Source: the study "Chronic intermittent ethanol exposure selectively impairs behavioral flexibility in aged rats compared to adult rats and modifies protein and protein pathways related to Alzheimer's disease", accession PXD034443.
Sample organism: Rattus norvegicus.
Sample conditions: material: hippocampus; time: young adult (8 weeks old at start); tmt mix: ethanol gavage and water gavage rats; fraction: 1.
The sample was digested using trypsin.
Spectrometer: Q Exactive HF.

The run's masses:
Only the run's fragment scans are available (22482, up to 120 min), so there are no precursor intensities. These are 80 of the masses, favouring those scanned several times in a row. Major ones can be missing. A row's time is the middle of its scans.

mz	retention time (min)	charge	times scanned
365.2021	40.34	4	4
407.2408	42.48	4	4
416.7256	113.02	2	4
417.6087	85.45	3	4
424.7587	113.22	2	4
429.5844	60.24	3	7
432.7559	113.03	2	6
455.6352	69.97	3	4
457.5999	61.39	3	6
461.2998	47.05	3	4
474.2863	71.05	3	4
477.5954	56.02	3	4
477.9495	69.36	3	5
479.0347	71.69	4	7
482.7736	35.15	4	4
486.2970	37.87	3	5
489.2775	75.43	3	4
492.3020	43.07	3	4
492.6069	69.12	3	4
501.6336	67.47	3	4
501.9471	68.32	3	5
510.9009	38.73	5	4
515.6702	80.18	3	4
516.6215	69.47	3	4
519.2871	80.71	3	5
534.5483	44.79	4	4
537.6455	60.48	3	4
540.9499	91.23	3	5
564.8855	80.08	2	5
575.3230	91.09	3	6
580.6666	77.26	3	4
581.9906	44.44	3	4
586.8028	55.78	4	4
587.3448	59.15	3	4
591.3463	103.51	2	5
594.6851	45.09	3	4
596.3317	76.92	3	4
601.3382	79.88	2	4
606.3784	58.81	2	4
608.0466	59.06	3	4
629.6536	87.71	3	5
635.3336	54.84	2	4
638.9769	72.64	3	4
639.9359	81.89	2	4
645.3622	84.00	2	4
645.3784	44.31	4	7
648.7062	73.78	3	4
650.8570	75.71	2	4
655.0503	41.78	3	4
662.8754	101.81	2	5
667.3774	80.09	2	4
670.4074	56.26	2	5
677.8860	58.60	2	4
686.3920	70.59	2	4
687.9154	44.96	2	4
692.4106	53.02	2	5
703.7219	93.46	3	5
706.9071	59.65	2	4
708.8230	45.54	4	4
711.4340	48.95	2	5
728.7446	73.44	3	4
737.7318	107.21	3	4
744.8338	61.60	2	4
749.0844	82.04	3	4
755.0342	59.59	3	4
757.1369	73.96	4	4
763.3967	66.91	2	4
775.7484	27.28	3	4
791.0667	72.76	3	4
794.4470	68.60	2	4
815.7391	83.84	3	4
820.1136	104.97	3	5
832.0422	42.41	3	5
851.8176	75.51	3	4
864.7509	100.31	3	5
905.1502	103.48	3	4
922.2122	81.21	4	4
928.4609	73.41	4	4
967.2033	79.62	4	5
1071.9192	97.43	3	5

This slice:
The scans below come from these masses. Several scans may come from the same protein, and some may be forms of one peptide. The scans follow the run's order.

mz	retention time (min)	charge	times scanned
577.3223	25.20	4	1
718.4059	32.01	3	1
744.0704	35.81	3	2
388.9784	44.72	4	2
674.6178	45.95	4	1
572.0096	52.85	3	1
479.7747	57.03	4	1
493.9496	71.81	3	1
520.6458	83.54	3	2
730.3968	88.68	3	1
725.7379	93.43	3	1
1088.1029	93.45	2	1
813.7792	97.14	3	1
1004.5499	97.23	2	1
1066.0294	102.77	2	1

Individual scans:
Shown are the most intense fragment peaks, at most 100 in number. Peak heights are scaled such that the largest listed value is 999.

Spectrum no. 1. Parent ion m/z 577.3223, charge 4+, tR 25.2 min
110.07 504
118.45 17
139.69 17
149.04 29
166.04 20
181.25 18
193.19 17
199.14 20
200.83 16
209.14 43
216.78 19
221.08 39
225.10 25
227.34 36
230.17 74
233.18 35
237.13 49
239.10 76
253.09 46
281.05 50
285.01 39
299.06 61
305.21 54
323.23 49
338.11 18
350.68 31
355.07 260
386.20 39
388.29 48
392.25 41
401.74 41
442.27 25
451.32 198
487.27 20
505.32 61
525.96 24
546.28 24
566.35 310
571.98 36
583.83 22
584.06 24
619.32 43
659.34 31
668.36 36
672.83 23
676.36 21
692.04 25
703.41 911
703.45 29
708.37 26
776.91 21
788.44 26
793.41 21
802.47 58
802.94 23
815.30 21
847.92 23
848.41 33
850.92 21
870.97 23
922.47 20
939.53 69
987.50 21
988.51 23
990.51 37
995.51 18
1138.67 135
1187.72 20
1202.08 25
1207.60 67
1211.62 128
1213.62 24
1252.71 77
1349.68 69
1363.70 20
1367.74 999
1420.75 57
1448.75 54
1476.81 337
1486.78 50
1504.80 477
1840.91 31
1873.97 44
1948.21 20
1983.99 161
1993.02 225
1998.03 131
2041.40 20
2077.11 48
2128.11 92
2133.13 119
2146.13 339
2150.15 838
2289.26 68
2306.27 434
Fragment ions:
* 451.32 = y_1 +K(tmtpro)
* 566.35 = y_2 +D
* 703.41 = y_3 +H
* 802.47 = y_4 +V
* 401.74 = y_4++
* 939.53 = y_5 +H
* 392.25 = b_1 +(tmtpro)-S
* 505.32 = b_4++ +K(tmtpro)GQ
* 1138.67 = b_5 +E
* 1252.71 = b_6 +N
* 1367.74 = b_7 +D
* 1504.80 = b_8 +H
* 870.97 = b_10++ +VH
* 619.32 = b_11+++ +D
* 1486.78 = b_8-H2O
* 1476.81 = a_8
* 2306.27 = prec
* 209.14 = internal HV-CO
* 225.10 = internal DH-CO
* 237.13 = internal HV
* 253.09 = internal DH
* 110.07 = H immonium
* 305.21 = cleaved tag
Rank 1: (tmtpro)-SK(tmtpro)GQENDHVHDK(tmtpro) (near certain, 99%)

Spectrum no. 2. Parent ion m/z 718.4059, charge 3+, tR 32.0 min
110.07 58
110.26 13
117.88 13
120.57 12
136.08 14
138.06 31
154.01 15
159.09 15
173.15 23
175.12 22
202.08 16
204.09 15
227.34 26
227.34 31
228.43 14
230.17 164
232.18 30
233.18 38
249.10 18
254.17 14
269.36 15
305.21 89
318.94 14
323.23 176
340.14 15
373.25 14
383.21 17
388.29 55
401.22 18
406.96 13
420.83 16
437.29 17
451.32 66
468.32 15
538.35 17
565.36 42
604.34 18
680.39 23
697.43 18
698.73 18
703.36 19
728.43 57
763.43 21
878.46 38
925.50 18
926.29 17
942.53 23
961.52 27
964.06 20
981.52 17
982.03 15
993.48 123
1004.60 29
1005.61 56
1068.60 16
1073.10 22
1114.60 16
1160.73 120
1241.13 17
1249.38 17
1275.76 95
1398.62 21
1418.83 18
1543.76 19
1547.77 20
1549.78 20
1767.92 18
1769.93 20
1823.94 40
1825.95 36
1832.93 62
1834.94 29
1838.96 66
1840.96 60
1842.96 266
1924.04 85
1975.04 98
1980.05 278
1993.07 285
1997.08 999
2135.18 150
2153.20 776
Fragment ions:
* 451.32 = y_1 +K(tmtpro)
* 565.36 = y_2 +N
* 728.43 = y_3 +Y
* 1160.73 = y_4 +K(tmtpro)
* 1275.76 = y_5 +D
* 680.39 = y_9+++
* 202.08 = b_2 +NS
* 763.43 = b_4 +EK(tmtpro)
* 878.46 = b_5 +D
* 993.48 = b_6 +D
* 2153.20 = prec
* 136.08 = Y immonium
* 305.21 = cleaved tag
Rank 1: NSEK(tmtpro)DDK(tmtpro)YNK(tmtpro) (very likely, 90%)

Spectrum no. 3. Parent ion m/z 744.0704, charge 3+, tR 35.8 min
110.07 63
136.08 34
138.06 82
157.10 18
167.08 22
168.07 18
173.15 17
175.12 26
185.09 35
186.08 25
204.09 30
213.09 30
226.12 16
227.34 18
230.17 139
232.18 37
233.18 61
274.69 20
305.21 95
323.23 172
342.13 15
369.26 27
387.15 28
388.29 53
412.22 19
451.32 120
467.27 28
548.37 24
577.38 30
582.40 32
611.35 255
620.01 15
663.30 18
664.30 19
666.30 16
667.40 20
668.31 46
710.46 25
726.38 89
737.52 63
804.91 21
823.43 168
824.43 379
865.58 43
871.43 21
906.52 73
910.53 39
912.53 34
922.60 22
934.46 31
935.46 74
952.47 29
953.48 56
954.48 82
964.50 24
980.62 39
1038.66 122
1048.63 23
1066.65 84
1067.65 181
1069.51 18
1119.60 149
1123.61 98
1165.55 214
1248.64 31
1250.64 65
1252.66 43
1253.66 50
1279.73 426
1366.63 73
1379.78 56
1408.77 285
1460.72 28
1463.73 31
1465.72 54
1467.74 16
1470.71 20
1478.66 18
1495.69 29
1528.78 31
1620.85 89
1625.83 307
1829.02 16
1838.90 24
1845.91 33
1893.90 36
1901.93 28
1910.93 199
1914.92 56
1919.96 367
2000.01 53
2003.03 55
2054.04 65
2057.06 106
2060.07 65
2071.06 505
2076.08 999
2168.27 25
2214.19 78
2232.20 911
Fragment ions:
* 451.32 = y_1 +K(tmtpro)
* 611.35 = y_2 +C(cam)
* 726.38 = y_3 +D
* 823.43 = y_4 +P
* 412.22 = y_4++
* 952.47 = y_5 +E
* 737.52 = b_1 +(tmtpro)-K(tmtpro)
* 369.26 = b_1++
* 865.58 = b_2 +Q
* 922.60 = b_3 +G
* 1066.65 = b_5 +GS
* 934.46 = y_5-H2O
* 1048.63 = b_5-H2O
* 1038.66 = a_5
* 305.21 = cleaved tag
Rank 1: (tmtpro)-K(tmtpro)QGGSPDEPDC(cam)K(tmtpro) (very likely, 90%)

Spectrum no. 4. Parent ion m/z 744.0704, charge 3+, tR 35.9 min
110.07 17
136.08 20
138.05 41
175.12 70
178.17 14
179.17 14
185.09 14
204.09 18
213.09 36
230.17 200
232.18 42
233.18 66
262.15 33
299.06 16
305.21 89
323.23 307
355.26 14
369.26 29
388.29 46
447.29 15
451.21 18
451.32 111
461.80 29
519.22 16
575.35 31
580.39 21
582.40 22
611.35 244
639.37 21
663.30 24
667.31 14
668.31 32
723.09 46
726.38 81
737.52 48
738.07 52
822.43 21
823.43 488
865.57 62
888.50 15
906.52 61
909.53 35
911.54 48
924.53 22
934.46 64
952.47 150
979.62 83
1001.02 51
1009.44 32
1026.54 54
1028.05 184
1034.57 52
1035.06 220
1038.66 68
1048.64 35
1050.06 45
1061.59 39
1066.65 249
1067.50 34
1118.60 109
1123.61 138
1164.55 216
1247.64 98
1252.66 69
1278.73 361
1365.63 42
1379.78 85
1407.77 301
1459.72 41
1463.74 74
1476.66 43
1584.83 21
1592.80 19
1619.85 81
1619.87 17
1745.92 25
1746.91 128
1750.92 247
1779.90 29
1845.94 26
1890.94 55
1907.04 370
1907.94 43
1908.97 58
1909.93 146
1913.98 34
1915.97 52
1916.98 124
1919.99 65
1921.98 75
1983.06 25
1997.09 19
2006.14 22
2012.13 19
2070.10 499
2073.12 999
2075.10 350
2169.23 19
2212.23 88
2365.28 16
Same precursor as scan 3 and at about the same time. The peaks in common include that scan's b_1++, b_2, b_5, y_1, y_2, y_3, y_4 and y_5.
Fragment ions:
* 451.32 = y_1 +K(tmtpro)
* 611.35 = y_2 +C(cam)
* 726.38 = y_3 +D
* 823.43 = y_4 +P
* 952.47 = y_5 +E
* 1067.50 = y_6 +D
* 1164.55 = y_7 +P
* 1365.63 = y_10 +GGS
* 737.52 = b_1 +(tmtpro)-K(tmtpro)
* 369.26 = b_1++
* 865.57 = b_2 +Q
* 461.80 = b_3++ +G
* 979.62 = b_4 +G
* 1066.65 = b_5 +S
* 1278.73 = b_7 +PD
* 1407.77 = b_8 +E
* 1619.85 = b_10 +PD
* 934.46 = y_5-H2O
* 1476.66 = y_11-NH3
* 1048.64 = b_5-H2O
* 1038.66 = a_5
* 1379.78 = a_8
* 738.07 = prec-H2O+++
* 305.21 = cleaved tag
Rank 1: (tmtpro)-K(tmtpro)QGGSPDEPDC(cam)K(tmtpro) (near certain, 99%)

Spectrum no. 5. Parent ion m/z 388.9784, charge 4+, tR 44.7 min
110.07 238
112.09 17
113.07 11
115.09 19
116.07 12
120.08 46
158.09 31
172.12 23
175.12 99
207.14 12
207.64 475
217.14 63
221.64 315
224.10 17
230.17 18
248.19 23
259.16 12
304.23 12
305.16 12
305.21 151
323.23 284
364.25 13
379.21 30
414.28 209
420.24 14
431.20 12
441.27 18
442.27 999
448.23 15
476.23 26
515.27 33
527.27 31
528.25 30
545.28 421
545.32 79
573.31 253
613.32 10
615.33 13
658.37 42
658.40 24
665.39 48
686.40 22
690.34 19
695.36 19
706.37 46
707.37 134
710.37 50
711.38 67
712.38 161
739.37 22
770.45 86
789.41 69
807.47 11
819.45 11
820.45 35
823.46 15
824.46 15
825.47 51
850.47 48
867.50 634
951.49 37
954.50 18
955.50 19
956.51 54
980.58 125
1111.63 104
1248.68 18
Fragment ions: none
Rank 1: unidentified

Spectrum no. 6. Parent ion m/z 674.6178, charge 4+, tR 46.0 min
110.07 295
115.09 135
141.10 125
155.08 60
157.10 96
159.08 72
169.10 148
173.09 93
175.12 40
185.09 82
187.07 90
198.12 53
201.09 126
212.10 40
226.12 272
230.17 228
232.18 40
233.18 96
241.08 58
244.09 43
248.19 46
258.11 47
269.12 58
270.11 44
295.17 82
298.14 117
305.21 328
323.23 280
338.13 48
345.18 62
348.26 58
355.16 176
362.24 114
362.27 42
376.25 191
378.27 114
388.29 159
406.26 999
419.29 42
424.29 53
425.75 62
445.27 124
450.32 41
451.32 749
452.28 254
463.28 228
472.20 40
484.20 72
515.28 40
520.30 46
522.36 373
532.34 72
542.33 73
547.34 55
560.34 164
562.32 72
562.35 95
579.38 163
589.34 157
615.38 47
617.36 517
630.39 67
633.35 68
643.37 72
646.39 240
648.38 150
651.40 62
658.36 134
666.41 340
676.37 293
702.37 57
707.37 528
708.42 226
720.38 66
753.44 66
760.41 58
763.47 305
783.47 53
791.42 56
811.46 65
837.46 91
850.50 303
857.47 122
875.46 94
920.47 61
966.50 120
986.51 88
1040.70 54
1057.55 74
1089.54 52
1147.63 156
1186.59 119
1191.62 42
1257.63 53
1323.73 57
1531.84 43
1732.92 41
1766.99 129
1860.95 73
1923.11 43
Fragment ions:
* 451.32 = y_1 +K(tmtpro)
* 579.38 = y_2 +Q
* 666.41 = y_3 +S
* 763.47 = y_4 +P
* 452.28 = b_1 +(tmtpro)-F
* 589.34 = b_2 +H
* 295.17 = b_2++
* 676.37 = b_3 +S
* 1732.92 = b_10
* 562.35 = y_2-NH3
* 658.36 = b_3-H2O
* 424.29 = a_1
* 648.38 = a_3
* 298.14 = internal EAP
* 760.41 = internal PDK(tmtpro)D
* 857.47 = internal PPDK(tmtpro)D
* 986.51 = internal PPDK(tmtpro)DE
* 110.07 = H immonium
* 305.21 = cleaved tag
Rank 1: (tmtpro)-FHSPPDK(tmtpro)DEAEAPSQK(tmtpro) (near certain, 99%)

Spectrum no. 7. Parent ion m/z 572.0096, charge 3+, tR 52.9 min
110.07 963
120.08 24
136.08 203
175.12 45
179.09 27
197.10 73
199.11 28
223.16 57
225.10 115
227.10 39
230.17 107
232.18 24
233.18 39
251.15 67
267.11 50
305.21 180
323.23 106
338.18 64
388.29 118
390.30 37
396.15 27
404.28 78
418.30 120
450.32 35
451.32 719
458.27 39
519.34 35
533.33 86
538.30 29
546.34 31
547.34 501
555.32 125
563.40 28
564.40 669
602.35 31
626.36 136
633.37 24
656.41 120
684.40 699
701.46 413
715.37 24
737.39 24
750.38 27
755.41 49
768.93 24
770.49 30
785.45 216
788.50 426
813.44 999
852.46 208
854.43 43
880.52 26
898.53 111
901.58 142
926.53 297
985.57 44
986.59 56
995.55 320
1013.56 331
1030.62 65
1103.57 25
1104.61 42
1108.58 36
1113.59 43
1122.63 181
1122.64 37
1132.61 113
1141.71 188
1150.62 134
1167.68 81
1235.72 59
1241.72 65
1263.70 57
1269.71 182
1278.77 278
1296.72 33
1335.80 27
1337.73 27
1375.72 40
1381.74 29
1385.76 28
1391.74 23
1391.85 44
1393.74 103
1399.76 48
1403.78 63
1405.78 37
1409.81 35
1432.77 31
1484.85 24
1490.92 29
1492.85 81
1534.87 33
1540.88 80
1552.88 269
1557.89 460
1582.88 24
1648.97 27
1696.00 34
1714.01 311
Fragment ions:
* 451.32 = y_1 +K(tmtpro)
* 564.40 = y_2 +L
* 701.46 = y_3 +H
* 788.50 = y_4 +S
* 901.58 = y_5 +I
* 1030.62 = y_6 +E
* 1167.68 = y_7 +H
* 1296.72 = y_8 +E
* 418.30 = b_1 +(tmtpro)-L
* 547.34 = b_2 +E
* 684.40 = b_3 +H
* 813.44 = b_4 +E
* 926.53 = b_5 +I
* 1013.56 = b_6 +S
* 1150.62 = b_7 +H
* 1263.70 = b_8 +L
* 770.49 = y_4-H2O
* 995.55 = b_6-H2O
* 1132.61 = b_7-H2O
* 390.30 = a_1
* 519.34 = a_2
* 656.41 = a_3
* 785.45 = a_4
* 898.53 = a_5
* 1122.63 = a_7
* 1714.01 = prec
* 197.10 = internal SH-CO
* 223.16 = internal HL-CO
* 225.10 = internal SH
* 251.15 = internal HL
* 267.11 = internal EH
* 338.18 = internal ISH
* 396.15 = internal EHE
* 110.07 = H immonium
* 305.21 = cleaved tag
Rank 1: (tmtpro)-LEHEISHLK(tmtpro) (near certain, 99%)

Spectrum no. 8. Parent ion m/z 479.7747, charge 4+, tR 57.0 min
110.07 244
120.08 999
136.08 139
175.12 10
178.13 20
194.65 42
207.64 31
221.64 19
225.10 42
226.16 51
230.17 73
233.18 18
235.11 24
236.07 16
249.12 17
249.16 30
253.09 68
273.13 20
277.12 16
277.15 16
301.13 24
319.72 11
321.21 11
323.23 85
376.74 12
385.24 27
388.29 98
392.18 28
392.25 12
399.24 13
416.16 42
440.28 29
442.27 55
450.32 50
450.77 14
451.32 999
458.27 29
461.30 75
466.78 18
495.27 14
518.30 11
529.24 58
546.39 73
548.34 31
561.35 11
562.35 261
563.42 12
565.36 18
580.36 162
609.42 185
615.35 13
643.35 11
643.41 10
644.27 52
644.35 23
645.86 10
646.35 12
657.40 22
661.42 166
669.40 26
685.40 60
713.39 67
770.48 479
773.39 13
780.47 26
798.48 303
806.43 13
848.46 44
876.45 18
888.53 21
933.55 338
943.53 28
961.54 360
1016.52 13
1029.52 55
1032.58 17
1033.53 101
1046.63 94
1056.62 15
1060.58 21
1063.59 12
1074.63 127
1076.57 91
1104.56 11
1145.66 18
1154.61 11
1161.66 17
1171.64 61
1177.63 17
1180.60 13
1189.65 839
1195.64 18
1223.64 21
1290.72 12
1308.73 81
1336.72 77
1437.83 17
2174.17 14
Fragment ions:
* 451.32 = y_1 +K(tmtpro)
* 226.16 = y_1++
* 580.36 = y_2 +E
* 546.39 = b_2 +LK(tmtpro)
* 661.42 = b_3 +D
* 798.48 = b_4 +H
* 961.54 = b_5 +Y
* 1074.63 = b_6 +L
* 1189.65 = b_7 +D
* 1336.72 = b_8 +F
* 562.35 = y_2-H2O
* 643.41 = b_3-H2O
* 780.47 = b_4-H2O
* 943.53 = b_5-H2O
* 1056.62 = b_6-H2O
* 1171.64 = b_7-H2O
* 770.48 = a_4
* 933.55 = a_5
* 1046.63 = a_6
* 1161.66 = a_7
* 1308.73 = a_8
* 225.10 = internal DH-CO
* 249.12 = internal FE-CO
* 249.16 = internal YL-CO
* 253.09 = internal DH
* 273.13 = internal HY-CO
* 277.12 = internal FE
* 277.15 = internal YL
* 301.13 = internal HY
* 392.18 = internal YLD
* 416.16 = internal DHY
* 529.24 = internal DHYL
* 548.34 = internal K(tmtpro)D
* 685.40 = internal K(tmtpro)DH
* 848.46 = internal K(tmtpro)DHY
* 110.07 = H immonium
* 120.08 = F immonium
* 136.08 = Y immonium
Rank 1: LK(tmtpro)DHYLDFEK(tmtpro) (near certain, 99%)

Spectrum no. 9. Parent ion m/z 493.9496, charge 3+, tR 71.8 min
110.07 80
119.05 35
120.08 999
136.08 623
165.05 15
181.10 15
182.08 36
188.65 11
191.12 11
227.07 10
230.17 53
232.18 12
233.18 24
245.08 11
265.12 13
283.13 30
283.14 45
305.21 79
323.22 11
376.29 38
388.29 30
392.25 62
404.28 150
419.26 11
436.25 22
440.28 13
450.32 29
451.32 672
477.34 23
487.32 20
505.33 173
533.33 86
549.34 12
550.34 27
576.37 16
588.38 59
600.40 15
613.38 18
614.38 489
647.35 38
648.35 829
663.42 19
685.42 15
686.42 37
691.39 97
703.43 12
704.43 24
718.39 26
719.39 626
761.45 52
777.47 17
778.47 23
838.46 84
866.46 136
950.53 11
Fragment ions:
* 451.32 = y_1 +K(tmtpro)
* 614.38 = y_2 +Y
* 761.45 = y_3 +F
* 404.28 = b_1 +(tmtpro)-V
* 533.33 = b_2 +E
* 648.35 = b_3 +D
* 719.39 = b_4 +A
* 866.46 = b_5 +F
* 376.29 = a_1
* 505.33 = a_2
* 691.39 = a_4
* 838.46 = a_5
* 227.07 = internal ED-H2O
* 245.08 = internal ED
* 120.08 = F immonium
* 136.08 = Y immonium
* 305.21 = cleaved tag
Rank 1: (tmtpro)-VEDAFYK(tmtpro) (near certain, 99%)

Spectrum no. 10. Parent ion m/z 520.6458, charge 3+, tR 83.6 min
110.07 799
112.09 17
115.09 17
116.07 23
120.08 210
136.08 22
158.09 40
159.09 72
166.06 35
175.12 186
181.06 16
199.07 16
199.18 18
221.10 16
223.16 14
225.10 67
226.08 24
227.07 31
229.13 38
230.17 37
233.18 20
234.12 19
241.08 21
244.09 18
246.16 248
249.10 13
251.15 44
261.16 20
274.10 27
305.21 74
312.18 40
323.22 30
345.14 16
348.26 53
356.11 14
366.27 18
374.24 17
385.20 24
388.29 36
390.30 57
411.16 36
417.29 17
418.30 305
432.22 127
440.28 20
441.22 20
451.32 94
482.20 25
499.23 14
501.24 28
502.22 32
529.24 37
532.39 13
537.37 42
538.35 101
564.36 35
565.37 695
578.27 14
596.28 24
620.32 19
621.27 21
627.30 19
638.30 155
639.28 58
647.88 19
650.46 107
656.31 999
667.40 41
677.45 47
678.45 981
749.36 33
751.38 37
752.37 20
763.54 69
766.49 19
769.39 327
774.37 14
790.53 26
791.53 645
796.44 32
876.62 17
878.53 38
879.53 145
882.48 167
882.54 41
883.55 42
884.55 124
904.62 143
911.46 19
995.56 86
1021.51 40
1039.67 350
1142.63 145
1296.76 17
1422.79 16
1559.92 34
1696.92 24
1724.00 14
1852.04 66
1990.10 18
Fragment ions:
* 175.12 = y_1 +R
* 246.16 = y_2 +A
* 432.22 = y_4 +GE
* 656.31 = y_6 +HS
* 769.39 = y_7 +I
* 385.20 = y_7++
* 882.48 = y_8 +L
* 995.56 = y_9 +L
* 1142.63 = y_10 +F
* 418.30 = b_1 +(tmtpro)-L
* 565.37 = b_2 +F
* 678.45 = b_3 +L
* 791.53 = b_4 +L
* 904.62 = b_5 +I
* 158.09 = y_1-NH3
* 229.13 = y_2-NH3
* 501.24 = y_5-H2O
* 502.22 = y_5-NH3
* 638.30 = y_6-H2O
* 639.28 = y_6-NH3
* 751.38 = y_7-H2O
* 752.37 = y_7-NH3
* 1296.76 = b_9-H2O
* 390.30 = a_1
* 537.37 = a_2
* 650.46 = a_3
* 763.54 = a_4
* 876.62 = a_5
* 1559.92 = prec
* 223.16 = internal IH-CO
* 225.10 = internal HS
* 251.15 = internal IH
* 261.16 = internal FL
* 274.10 = internal SGE
* 345.14 = internal SGEA
* 374.24 = internal FLL
* 411.16 = internal HSGE
* 110.07 = H immonium
* 112.09 = R-NH3 immonium
* 120.08 = F immonium
* 305.21 = cleaved tag
Rank 1: (tmtpro)-LFLLIHSGEAR (near certain, 99%)

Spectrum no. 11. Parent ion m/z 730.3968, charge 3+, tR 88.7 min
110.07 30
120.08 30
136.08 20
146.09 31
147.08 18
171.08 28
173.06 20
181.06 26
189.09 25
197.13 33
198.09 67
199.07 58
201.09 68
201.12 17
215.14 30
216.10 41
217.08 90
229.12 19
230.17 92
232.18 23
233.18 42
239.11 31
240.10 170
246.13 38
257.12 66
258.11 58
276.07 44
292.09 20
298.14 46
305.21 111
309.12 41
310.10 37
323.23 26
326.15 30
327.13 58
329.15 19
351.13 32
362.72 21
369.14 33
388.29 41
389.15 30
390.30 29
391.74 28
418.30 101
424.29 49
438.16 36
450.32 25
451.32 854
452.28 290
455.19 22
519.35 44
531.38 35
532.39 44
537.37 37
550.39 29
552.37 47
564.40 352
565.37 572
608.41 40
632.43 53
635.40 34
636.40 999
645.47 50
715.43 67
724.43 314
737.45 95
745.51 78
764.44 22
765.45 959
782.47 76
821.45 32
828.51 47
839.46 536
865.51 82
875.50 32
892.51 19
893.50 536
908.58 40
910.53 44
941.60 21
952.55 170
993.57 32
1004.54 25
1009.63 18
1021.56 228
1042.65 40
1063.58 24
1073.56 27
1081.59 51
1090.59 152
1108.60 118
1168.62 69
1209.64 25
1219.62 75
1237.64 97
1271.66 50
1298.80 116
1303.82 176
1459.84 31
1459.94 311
Fragment ions:
* 451.32 = y_1 +K(tmtpro)
* 564.40 = y_2 +L
* 724.43 = y_3 +C(cam)
* 362.72 = y_3++
* 839.46 = y_4 +D
* 952.55 = y_5 +I
* 1081.59 = y_6 +E
* 1168.62 = y_7 +S
* 452.28 = b_1 +(tmtpro)-F
* 565.37 = b_2 +L
* 636.40 = b_3 +A
* 765.45 = b_4 +E
* 893.50 = b_5 +Q
* 1021.56 = b_6 +Q
* 1108.60 = b_7 +S
* 1237.64 = b_8 +E
* 821.45 = y_4-H2O
* 1063.58 = y_6-H2O
* 875.50 = b_5-H2O
* 1004.54 = b_6-NH3
* 1090.59 = b_7-H2O
* 1219.62 = b_8-H2O
* 424.29 = a_1
* 537.37 = a_2
* 608.41 = a_3
* 737.45 = a_4
* 865.51 = a_5
* 993.57 = a_6
* 1209.64 = a_8
* 189.09 = internal SE-CO
* 198.09 = internal QS-H2O
* 199.07 = internal SE-H2O
* 201.09 = internal AE
* 201.12 = internal ID-CO
* 216.10 = internal QS
* 217.08 = internal SE
* 229.12 = internal ID
* 240.10 = internal EQ-H2O
* 257.12 = internal QQ
* 258.11 = internal EQ
* 276.07 = internal DC(cam)
* 329.15 = internal AEQ
* 389.15 = internal IDC(cam)
* 120.08 = F immonium
* 305.21 = cleaved tag
Rank 1: (tmtpro)-FLAEQQSEIDC(cam)LK(tmtpro) (near certain, 99%)
Probable second peptide in the scan: (tmtpro)-LTILYTK(tmtpro), charge 2, m/z 730.47; its peaks: b_2 519.35, y_2 552.37, b_3 632.43, y_3 715.43, b_4 745.51, y_4 828.51, b_5 908.58, y_5 941.60, b_6 1009.63, y_6 1042.65

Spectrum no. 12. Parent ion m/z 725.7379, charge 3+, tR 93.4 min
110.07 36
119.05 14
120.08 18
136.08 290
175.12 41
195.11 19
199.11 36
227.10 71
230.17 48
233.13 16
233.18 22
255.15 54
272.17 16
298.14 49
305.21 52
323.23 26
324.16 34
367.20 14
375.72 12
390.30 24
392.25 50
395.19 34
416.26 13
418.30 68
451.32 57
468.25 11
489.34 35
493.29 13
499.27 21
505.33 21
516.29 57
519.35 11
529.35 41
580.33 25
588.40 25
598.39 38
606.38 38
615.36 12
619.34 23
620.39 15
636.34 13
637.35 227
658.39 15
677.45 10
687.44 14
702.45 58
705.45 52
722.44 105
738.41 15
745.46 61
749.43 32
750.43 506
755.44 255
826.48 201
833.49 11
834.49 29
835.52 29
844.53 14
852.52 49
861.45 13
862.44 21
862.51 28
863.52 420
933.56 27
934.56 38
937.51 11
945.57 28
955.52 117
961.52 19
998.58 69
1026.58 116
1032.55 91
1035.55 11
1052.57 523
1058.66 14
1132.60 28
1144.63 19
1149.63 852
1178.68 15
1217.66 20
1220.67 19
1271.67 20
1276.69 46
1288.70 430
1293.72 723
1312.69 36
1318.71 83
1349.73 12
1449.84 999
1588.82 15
Fragment ions:
* 175.12 = y_1 +R
* 416.26 = y_3 +QI
* 529.35 = y_4 +L
* 658.39 = y_5 +E
* 755.44 = y_6 +P
* 826.48 = y_7 +A
* 955.52 = y_8 +E
* 1052.57 = y_9 +P
* 1149.63 = y_10 +P
* 1312.69 = y_11 +Y
* 392.25 = b_1 +(tmtpro)-S
* 493.29 = b_2 +T
* 580.33 = b_3 +S
* 637.35 = b_4 +G
* 750.43 = b_5 +L
* 863.52 = b_6 +L
* 1026.58 = b_7 +Y
* 1349.73 = b_10 +PPE
* 738.41 = y_6-NH3
* 937.51 = y_8-H2O
* 1035.55 = y_9-NH3
* 1132.60 = y_10-NH3
* 619.34 = b_4-H2O
* 722.44 = a_5
* 835.52 = a_6
* 998.58 = a_7
* 195.11 = internal PP
* 199.11 = internal PE-CO
* 227.10 = internal PE
* 298.14 = internal PEA
* 324.16 = internal PPE
* 395.19 = internal PPEA
* 468.25 = internal PELQ
* 136.08 = Y immonium
* 305.21 = cleaved tag
Rank 1: (tmtpro)-STSGLLYPPEAPELQIR (near certain, 99%)
Probable second peptide in the scan: (tmtpro)-SITVFFK(tmtpro), charge 2, m/z 725.45; its peaks: y_1 451.32, b_2 505.33, y_2 598.39, b_3 606.38, b_4 705.45, y_3 745.46, y_4 844.53, b_5 852.52, y_5 945.57, y_6 1058.66

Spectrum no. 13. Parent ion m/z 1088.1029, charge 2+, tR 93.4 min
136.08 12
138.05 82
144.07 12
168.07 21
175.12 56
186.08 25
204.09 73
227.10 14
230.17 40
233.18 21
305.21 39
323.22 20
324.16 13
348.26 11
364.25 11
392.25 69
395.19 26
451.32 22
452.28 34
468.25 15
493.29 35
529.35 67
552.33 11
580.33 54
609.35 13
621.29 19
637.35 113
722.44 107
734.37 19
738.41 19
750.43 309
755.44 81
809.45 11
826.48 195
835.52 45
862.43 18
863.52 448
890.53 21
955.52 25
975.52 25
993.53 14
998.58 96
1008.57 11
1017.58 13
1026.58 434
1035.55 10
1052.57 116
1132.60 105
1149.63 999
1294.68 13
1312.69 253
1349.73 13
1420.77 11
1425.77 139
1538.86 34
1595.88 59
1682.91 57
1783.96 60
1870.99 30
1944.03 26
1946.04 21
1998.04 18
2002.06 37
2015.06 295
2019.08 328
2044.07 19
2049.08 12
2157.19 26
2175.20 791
The same neutral mass as scan 12, in a different charge state and at about the same time. Shared peaks include scan 12's y_1, y_4, y_6, y_7, y_8, y_9, y_10 and y_11.
Fragment ions:
* 175.12 = y_1 +R
* 529.35 = y_4 +LQI
* 755.44 = y_6 +PE
* 826.48 = y_7 +A
* 955.52 = y_8 +E
* 1052.57 = y_9 +P
* 1149.63 = y_10 +P
* 1312.69 = y_11 +Y
* 1425.77 = y_12 +L
* 1538.86 = y_13 +L
* 1595.88 = y_14 +G
* 1682.91 = y_15 +S
* 1783.96 = y_16 +T
* 392.25 = b_1 +(tmtpro)-S
* 493.29 = b_2 +T
* 580.33 = b_3 +S
* 637.35 = b_4 +G
* 750.43 = b_5 +L
* 863.52 = b_6 +L
* 1026.58 = b_7 +Y
* 1349.73 = b_10 +PPE
* 1420.77 = b_11 +A
* 738.41 = y_6-NH3
* 809.45 = y_7-NH3
* 1035.55 = y_9-NH3
* 1132.60 = y_10-NH3
* 1294.68 = y_11-H2O
* 1008.57 = b_7-H2O
* 1870.99 = b_15-NH3
* 364.25 = a_1
* 552.33 = a_3
* 722.44 = a_5
* 835.52 = a_6
* 998.58 = a_7
* 2175.20 = prec
* 227.10 = internal PE
* 324.16 = internal PPE
* 395.19 = internal PPEA
* 468.25 = internal PELQ
* 621.29 = internal PPEAPE
* 136.08 = Y immonium
* 305.21 = cleaved tag
Rank 1: (tmtpro)-STSGLLYPPEAPELQIR (near certain, 99%)

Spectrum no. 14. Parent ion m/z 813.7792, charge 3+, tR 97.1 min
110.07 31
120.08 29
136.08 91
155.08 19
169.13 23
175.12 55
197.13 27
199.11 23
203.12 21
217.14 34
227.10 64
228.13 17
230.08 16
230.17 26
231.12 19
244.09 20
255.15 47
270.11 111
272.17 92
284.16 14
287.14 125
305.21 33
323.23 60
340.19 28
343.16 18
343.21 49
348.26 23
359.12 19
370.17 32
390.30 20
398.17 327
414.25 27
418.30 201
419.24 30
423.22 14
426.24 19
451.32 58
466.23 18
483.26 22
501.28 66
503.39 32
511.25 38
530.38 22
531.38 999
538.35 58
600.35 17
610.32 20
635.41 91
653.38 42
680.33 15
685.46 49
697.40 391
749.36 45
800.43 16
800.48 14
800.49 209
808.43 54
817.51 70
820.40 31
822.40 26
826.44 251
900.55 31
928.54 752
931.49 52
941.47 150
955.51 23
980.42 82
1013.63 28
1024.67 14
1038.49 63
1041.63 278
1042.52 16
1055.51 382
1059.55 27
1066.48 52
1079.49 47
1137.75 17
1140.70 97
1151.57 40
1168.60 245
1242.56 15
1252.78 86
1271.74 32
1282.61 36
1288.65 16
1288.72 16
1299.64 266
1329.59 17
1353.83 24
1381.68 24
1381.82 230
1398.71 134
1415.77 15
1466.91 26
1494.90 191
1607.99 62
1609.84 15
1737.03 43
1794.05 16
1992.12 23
Fragment ions:
* 175.12 = y_1 +R
* 272.17 = y_2 +P
* 343.21 = y_3 +A
* 414.25 = y_4 +A
* 501.28 = y_5 +S
* 600.35 = y_6 +V
* 697.40 = y_7 +P
* 826.44 = y_8 +E
* 941.47 = y_9 +D
* 1055.51 = y_10 +N
* 1168.60 = y_11 +I
* 1299.64 = y_12 +M
* 1398.71 = y_13 +V
* 418.30 = b_1 +(tmtpro)-L
* 531.38 = b_2 +I
* 685.46 = b_4 +PG
* 800.48 = b_5 +D
* 928.54 = b_6 +Q
* 1041.63 = b_7 +I
* 1140.70 = b_8 +V
* 1271.74 = b_9 +M
* 255.15 = y_2-NH3
* 808.43 = y_8-H2O
* 1038.49 = y_10-NH3
* 1151.57 = y_11-NH3
* 1282.61 = y_12-NH3
* 1381.68 = y_13-NH3
* 390.30 = a_1
* 503.39 = a_2
* 900.55 = a_6
* 1013.63 = a_7
* 155.08 = internal PG
* 169.13 = internal PV-CO
* 197.13 = internal PV
* 199.11 = internal EP-CO
* 203.12 = internal VM-CO
* 227.10 = internal EP
* 228.13 = internal IN
* 230.08 = internal ND
* 231.12 = internal VM
* 244.09 = internal DQ
* 270.11 = internal PGD
* 284.16 = internal PVS
* 343.16 = internal IND
* 359.12 = internal NDE
* 398.17 = internal PGDQ
* 426.24 = internal PVSAA
* 511.25 = internal PGDQI
* 610.32 = internal PGDQIV
* 305.21 = cleaved tag
Rank 1: (tmtpro)-LIPGDQIVMINDEPVSAAPR (near certain, 99%)

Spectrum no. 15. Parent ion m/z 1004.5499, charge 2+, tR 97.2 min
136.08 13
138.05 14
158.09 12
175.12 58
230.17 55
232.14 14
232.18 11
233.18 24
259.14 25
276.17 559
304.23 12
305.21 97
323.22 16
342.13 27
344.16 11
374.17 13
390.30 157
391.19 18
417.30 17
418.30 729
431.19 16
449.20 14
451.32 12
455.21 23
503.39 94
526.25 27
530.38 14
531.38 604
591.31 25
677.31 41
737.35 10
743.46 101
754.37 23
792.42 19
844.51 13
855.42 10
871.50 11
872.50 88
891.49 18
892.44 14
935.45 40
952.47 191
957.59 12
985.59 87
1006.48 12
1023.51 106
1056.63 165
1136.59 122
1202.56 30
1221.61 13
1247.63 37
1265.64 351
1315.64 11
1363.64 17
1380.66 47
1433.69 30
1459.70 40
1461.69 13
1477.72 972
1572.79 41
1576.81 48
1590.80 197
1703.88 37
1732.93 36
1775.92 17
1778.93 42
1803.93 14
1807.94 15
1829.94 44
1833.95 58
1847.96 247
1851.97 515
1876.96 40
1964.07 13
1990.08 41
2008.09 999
Fragment ions: none
Rank 1: not identified

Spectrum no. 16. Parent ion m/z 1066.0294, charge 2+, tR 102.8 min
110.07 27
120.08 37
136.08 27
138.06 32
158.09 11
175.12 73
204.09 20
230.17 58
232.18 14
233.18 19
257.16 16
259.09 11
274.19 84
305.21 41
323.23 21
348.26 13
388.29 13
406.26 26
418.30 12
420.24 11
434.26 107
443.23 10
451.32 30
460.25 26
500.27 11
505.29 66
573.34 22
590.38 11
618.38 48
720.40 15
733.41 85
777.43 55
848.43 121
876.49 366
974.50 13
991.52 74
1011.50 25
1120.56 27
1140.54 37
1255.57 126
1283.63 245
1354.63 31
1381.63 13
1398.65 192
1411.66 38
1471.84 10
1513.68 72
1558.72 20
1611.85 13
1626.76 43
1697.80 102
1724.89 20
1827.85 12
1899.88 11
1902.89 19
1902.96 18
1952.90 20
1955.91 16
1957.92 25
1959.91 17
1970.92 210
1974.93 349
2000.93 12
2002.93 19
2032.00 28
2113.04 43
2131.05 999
Fragment ions:
* 175.12 = y_1 +R
* 274.19 = y_2 +V
* 460.25 = y_4 +GE
* 573.34 = y_5 +I
* 720.40 = y_6 +F
* 777.43 = y_7 +G
* 876.49 = y_8 +V
* 991.52 = y_9 +D
* 1120.56 = y_10 +E
* 1283.63 = y_11 +Y
* 1398.65 = y_12 +D
* 1513.68 = y_13 +D
* 1626.76 = y_14 +L
* 1697.80 = y_15 +A
* 434.26 = b_1 +(tmtpro)-E
* 505.29 = b_2 +A
* 618.38 = b_3 +L
* 733.41 = b_4 +D
* 848.43 = b_5 +D
* 1011.50 = b_6 +Y
* 1140.54 = b_7 +E
* 1255.57 = b_8 +D
* 1354.63 = b_9 +V
* 1411.66 = b_10 +G
* 1558.72 = b_11 +F
* 158.09 = y_1-NH3
* 257.16 = y_2-NH3
* 443.23 = y_4-NH3
* 974.50 = y_9-NH3
* 1381.63 = y_12-NH3
* 406.26 = a_1
* 590.38 = a_3
* 2131.05 = prec
* 120.08 = F immonium
* 136.08 = Y immonium
* 305.21 = cleaved tag
Rank 1: (tmtpro)-EALDDYEDVGFIGEVR (near certain, 99%)

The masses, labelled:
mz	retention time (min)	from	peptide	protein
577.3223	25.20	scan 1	(tmtpro)-SK(tmtpro)GQENDHVHDK(tmtpro)	Ppig
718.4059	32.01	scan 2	NSEK(tmtpro)DDK(tmtpro)YNK(tmtpro)	Ppig
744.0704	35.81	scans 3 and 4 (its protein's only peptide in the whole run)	(tmtpro)-K(tmtpro)QGGSPDEPDC(cam)K(tmtpro)	Akap8l (rests on one peptide)
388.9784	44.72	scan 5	not assigned	-
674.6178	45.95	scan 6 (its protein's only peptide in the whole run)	(tmtpro)-FHSPPDK(tmtpro)DEAEAPSQK(tmtpro)	Xrcc1 (rests on one peptide)
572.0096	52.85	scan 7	(tmtpro)-LEHEISHLK(tmtpro)	Tpr
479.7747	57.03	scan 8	LK(tmtpro)DHYLDFEK(tmtpro)	Psd3
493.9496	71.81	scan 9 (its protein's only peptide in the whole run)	(tmtpro)-VEDAFYK(tmtpro)	Mtres1 (rests on one peptide)
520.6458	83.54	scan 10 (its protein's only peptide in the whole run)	(tmtpro)-LFLLIHSGEAR	Cntnap4 (rests on one peptide)
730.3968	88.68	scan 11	(tmtpro)-FLAEQQSEIDC(cam)LK(tmtpro)	Tpr
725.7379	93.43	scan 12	(tmtpro)-STSGLLYPPEAPELQIR	Trappc8
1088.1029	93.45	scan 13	(tmtpro)-STSGLLYPPEAPELQIR	Trappc8
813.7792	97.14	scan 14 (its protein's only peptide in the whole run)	(tmtpro)-LIPGDQIVMINDEPVSAAPR	Frmpd4 (rests on one peptide)
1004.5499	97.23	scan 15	not assigned	-
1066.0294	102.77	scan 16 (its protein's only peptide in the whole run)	(tmtpro)-EALDDYEDVGFIGEVR	Dickkopf-related protein 3 (Q9ES33) (rests on one peptide)

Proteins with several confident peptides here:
- Scans 1 and 2: 2 peptides of Peptidyl-prolyl cis-trans isomerase G (Ppig, O55035). These scans cover residues 439-448 and 723-734 of its 752 residues.
- Scans 7 and 11: 2 peptides of Nucleoprotein TPR (Tpr, F1MA98). These scans cover residues 28-40 and 844-852 of its 2360 residues.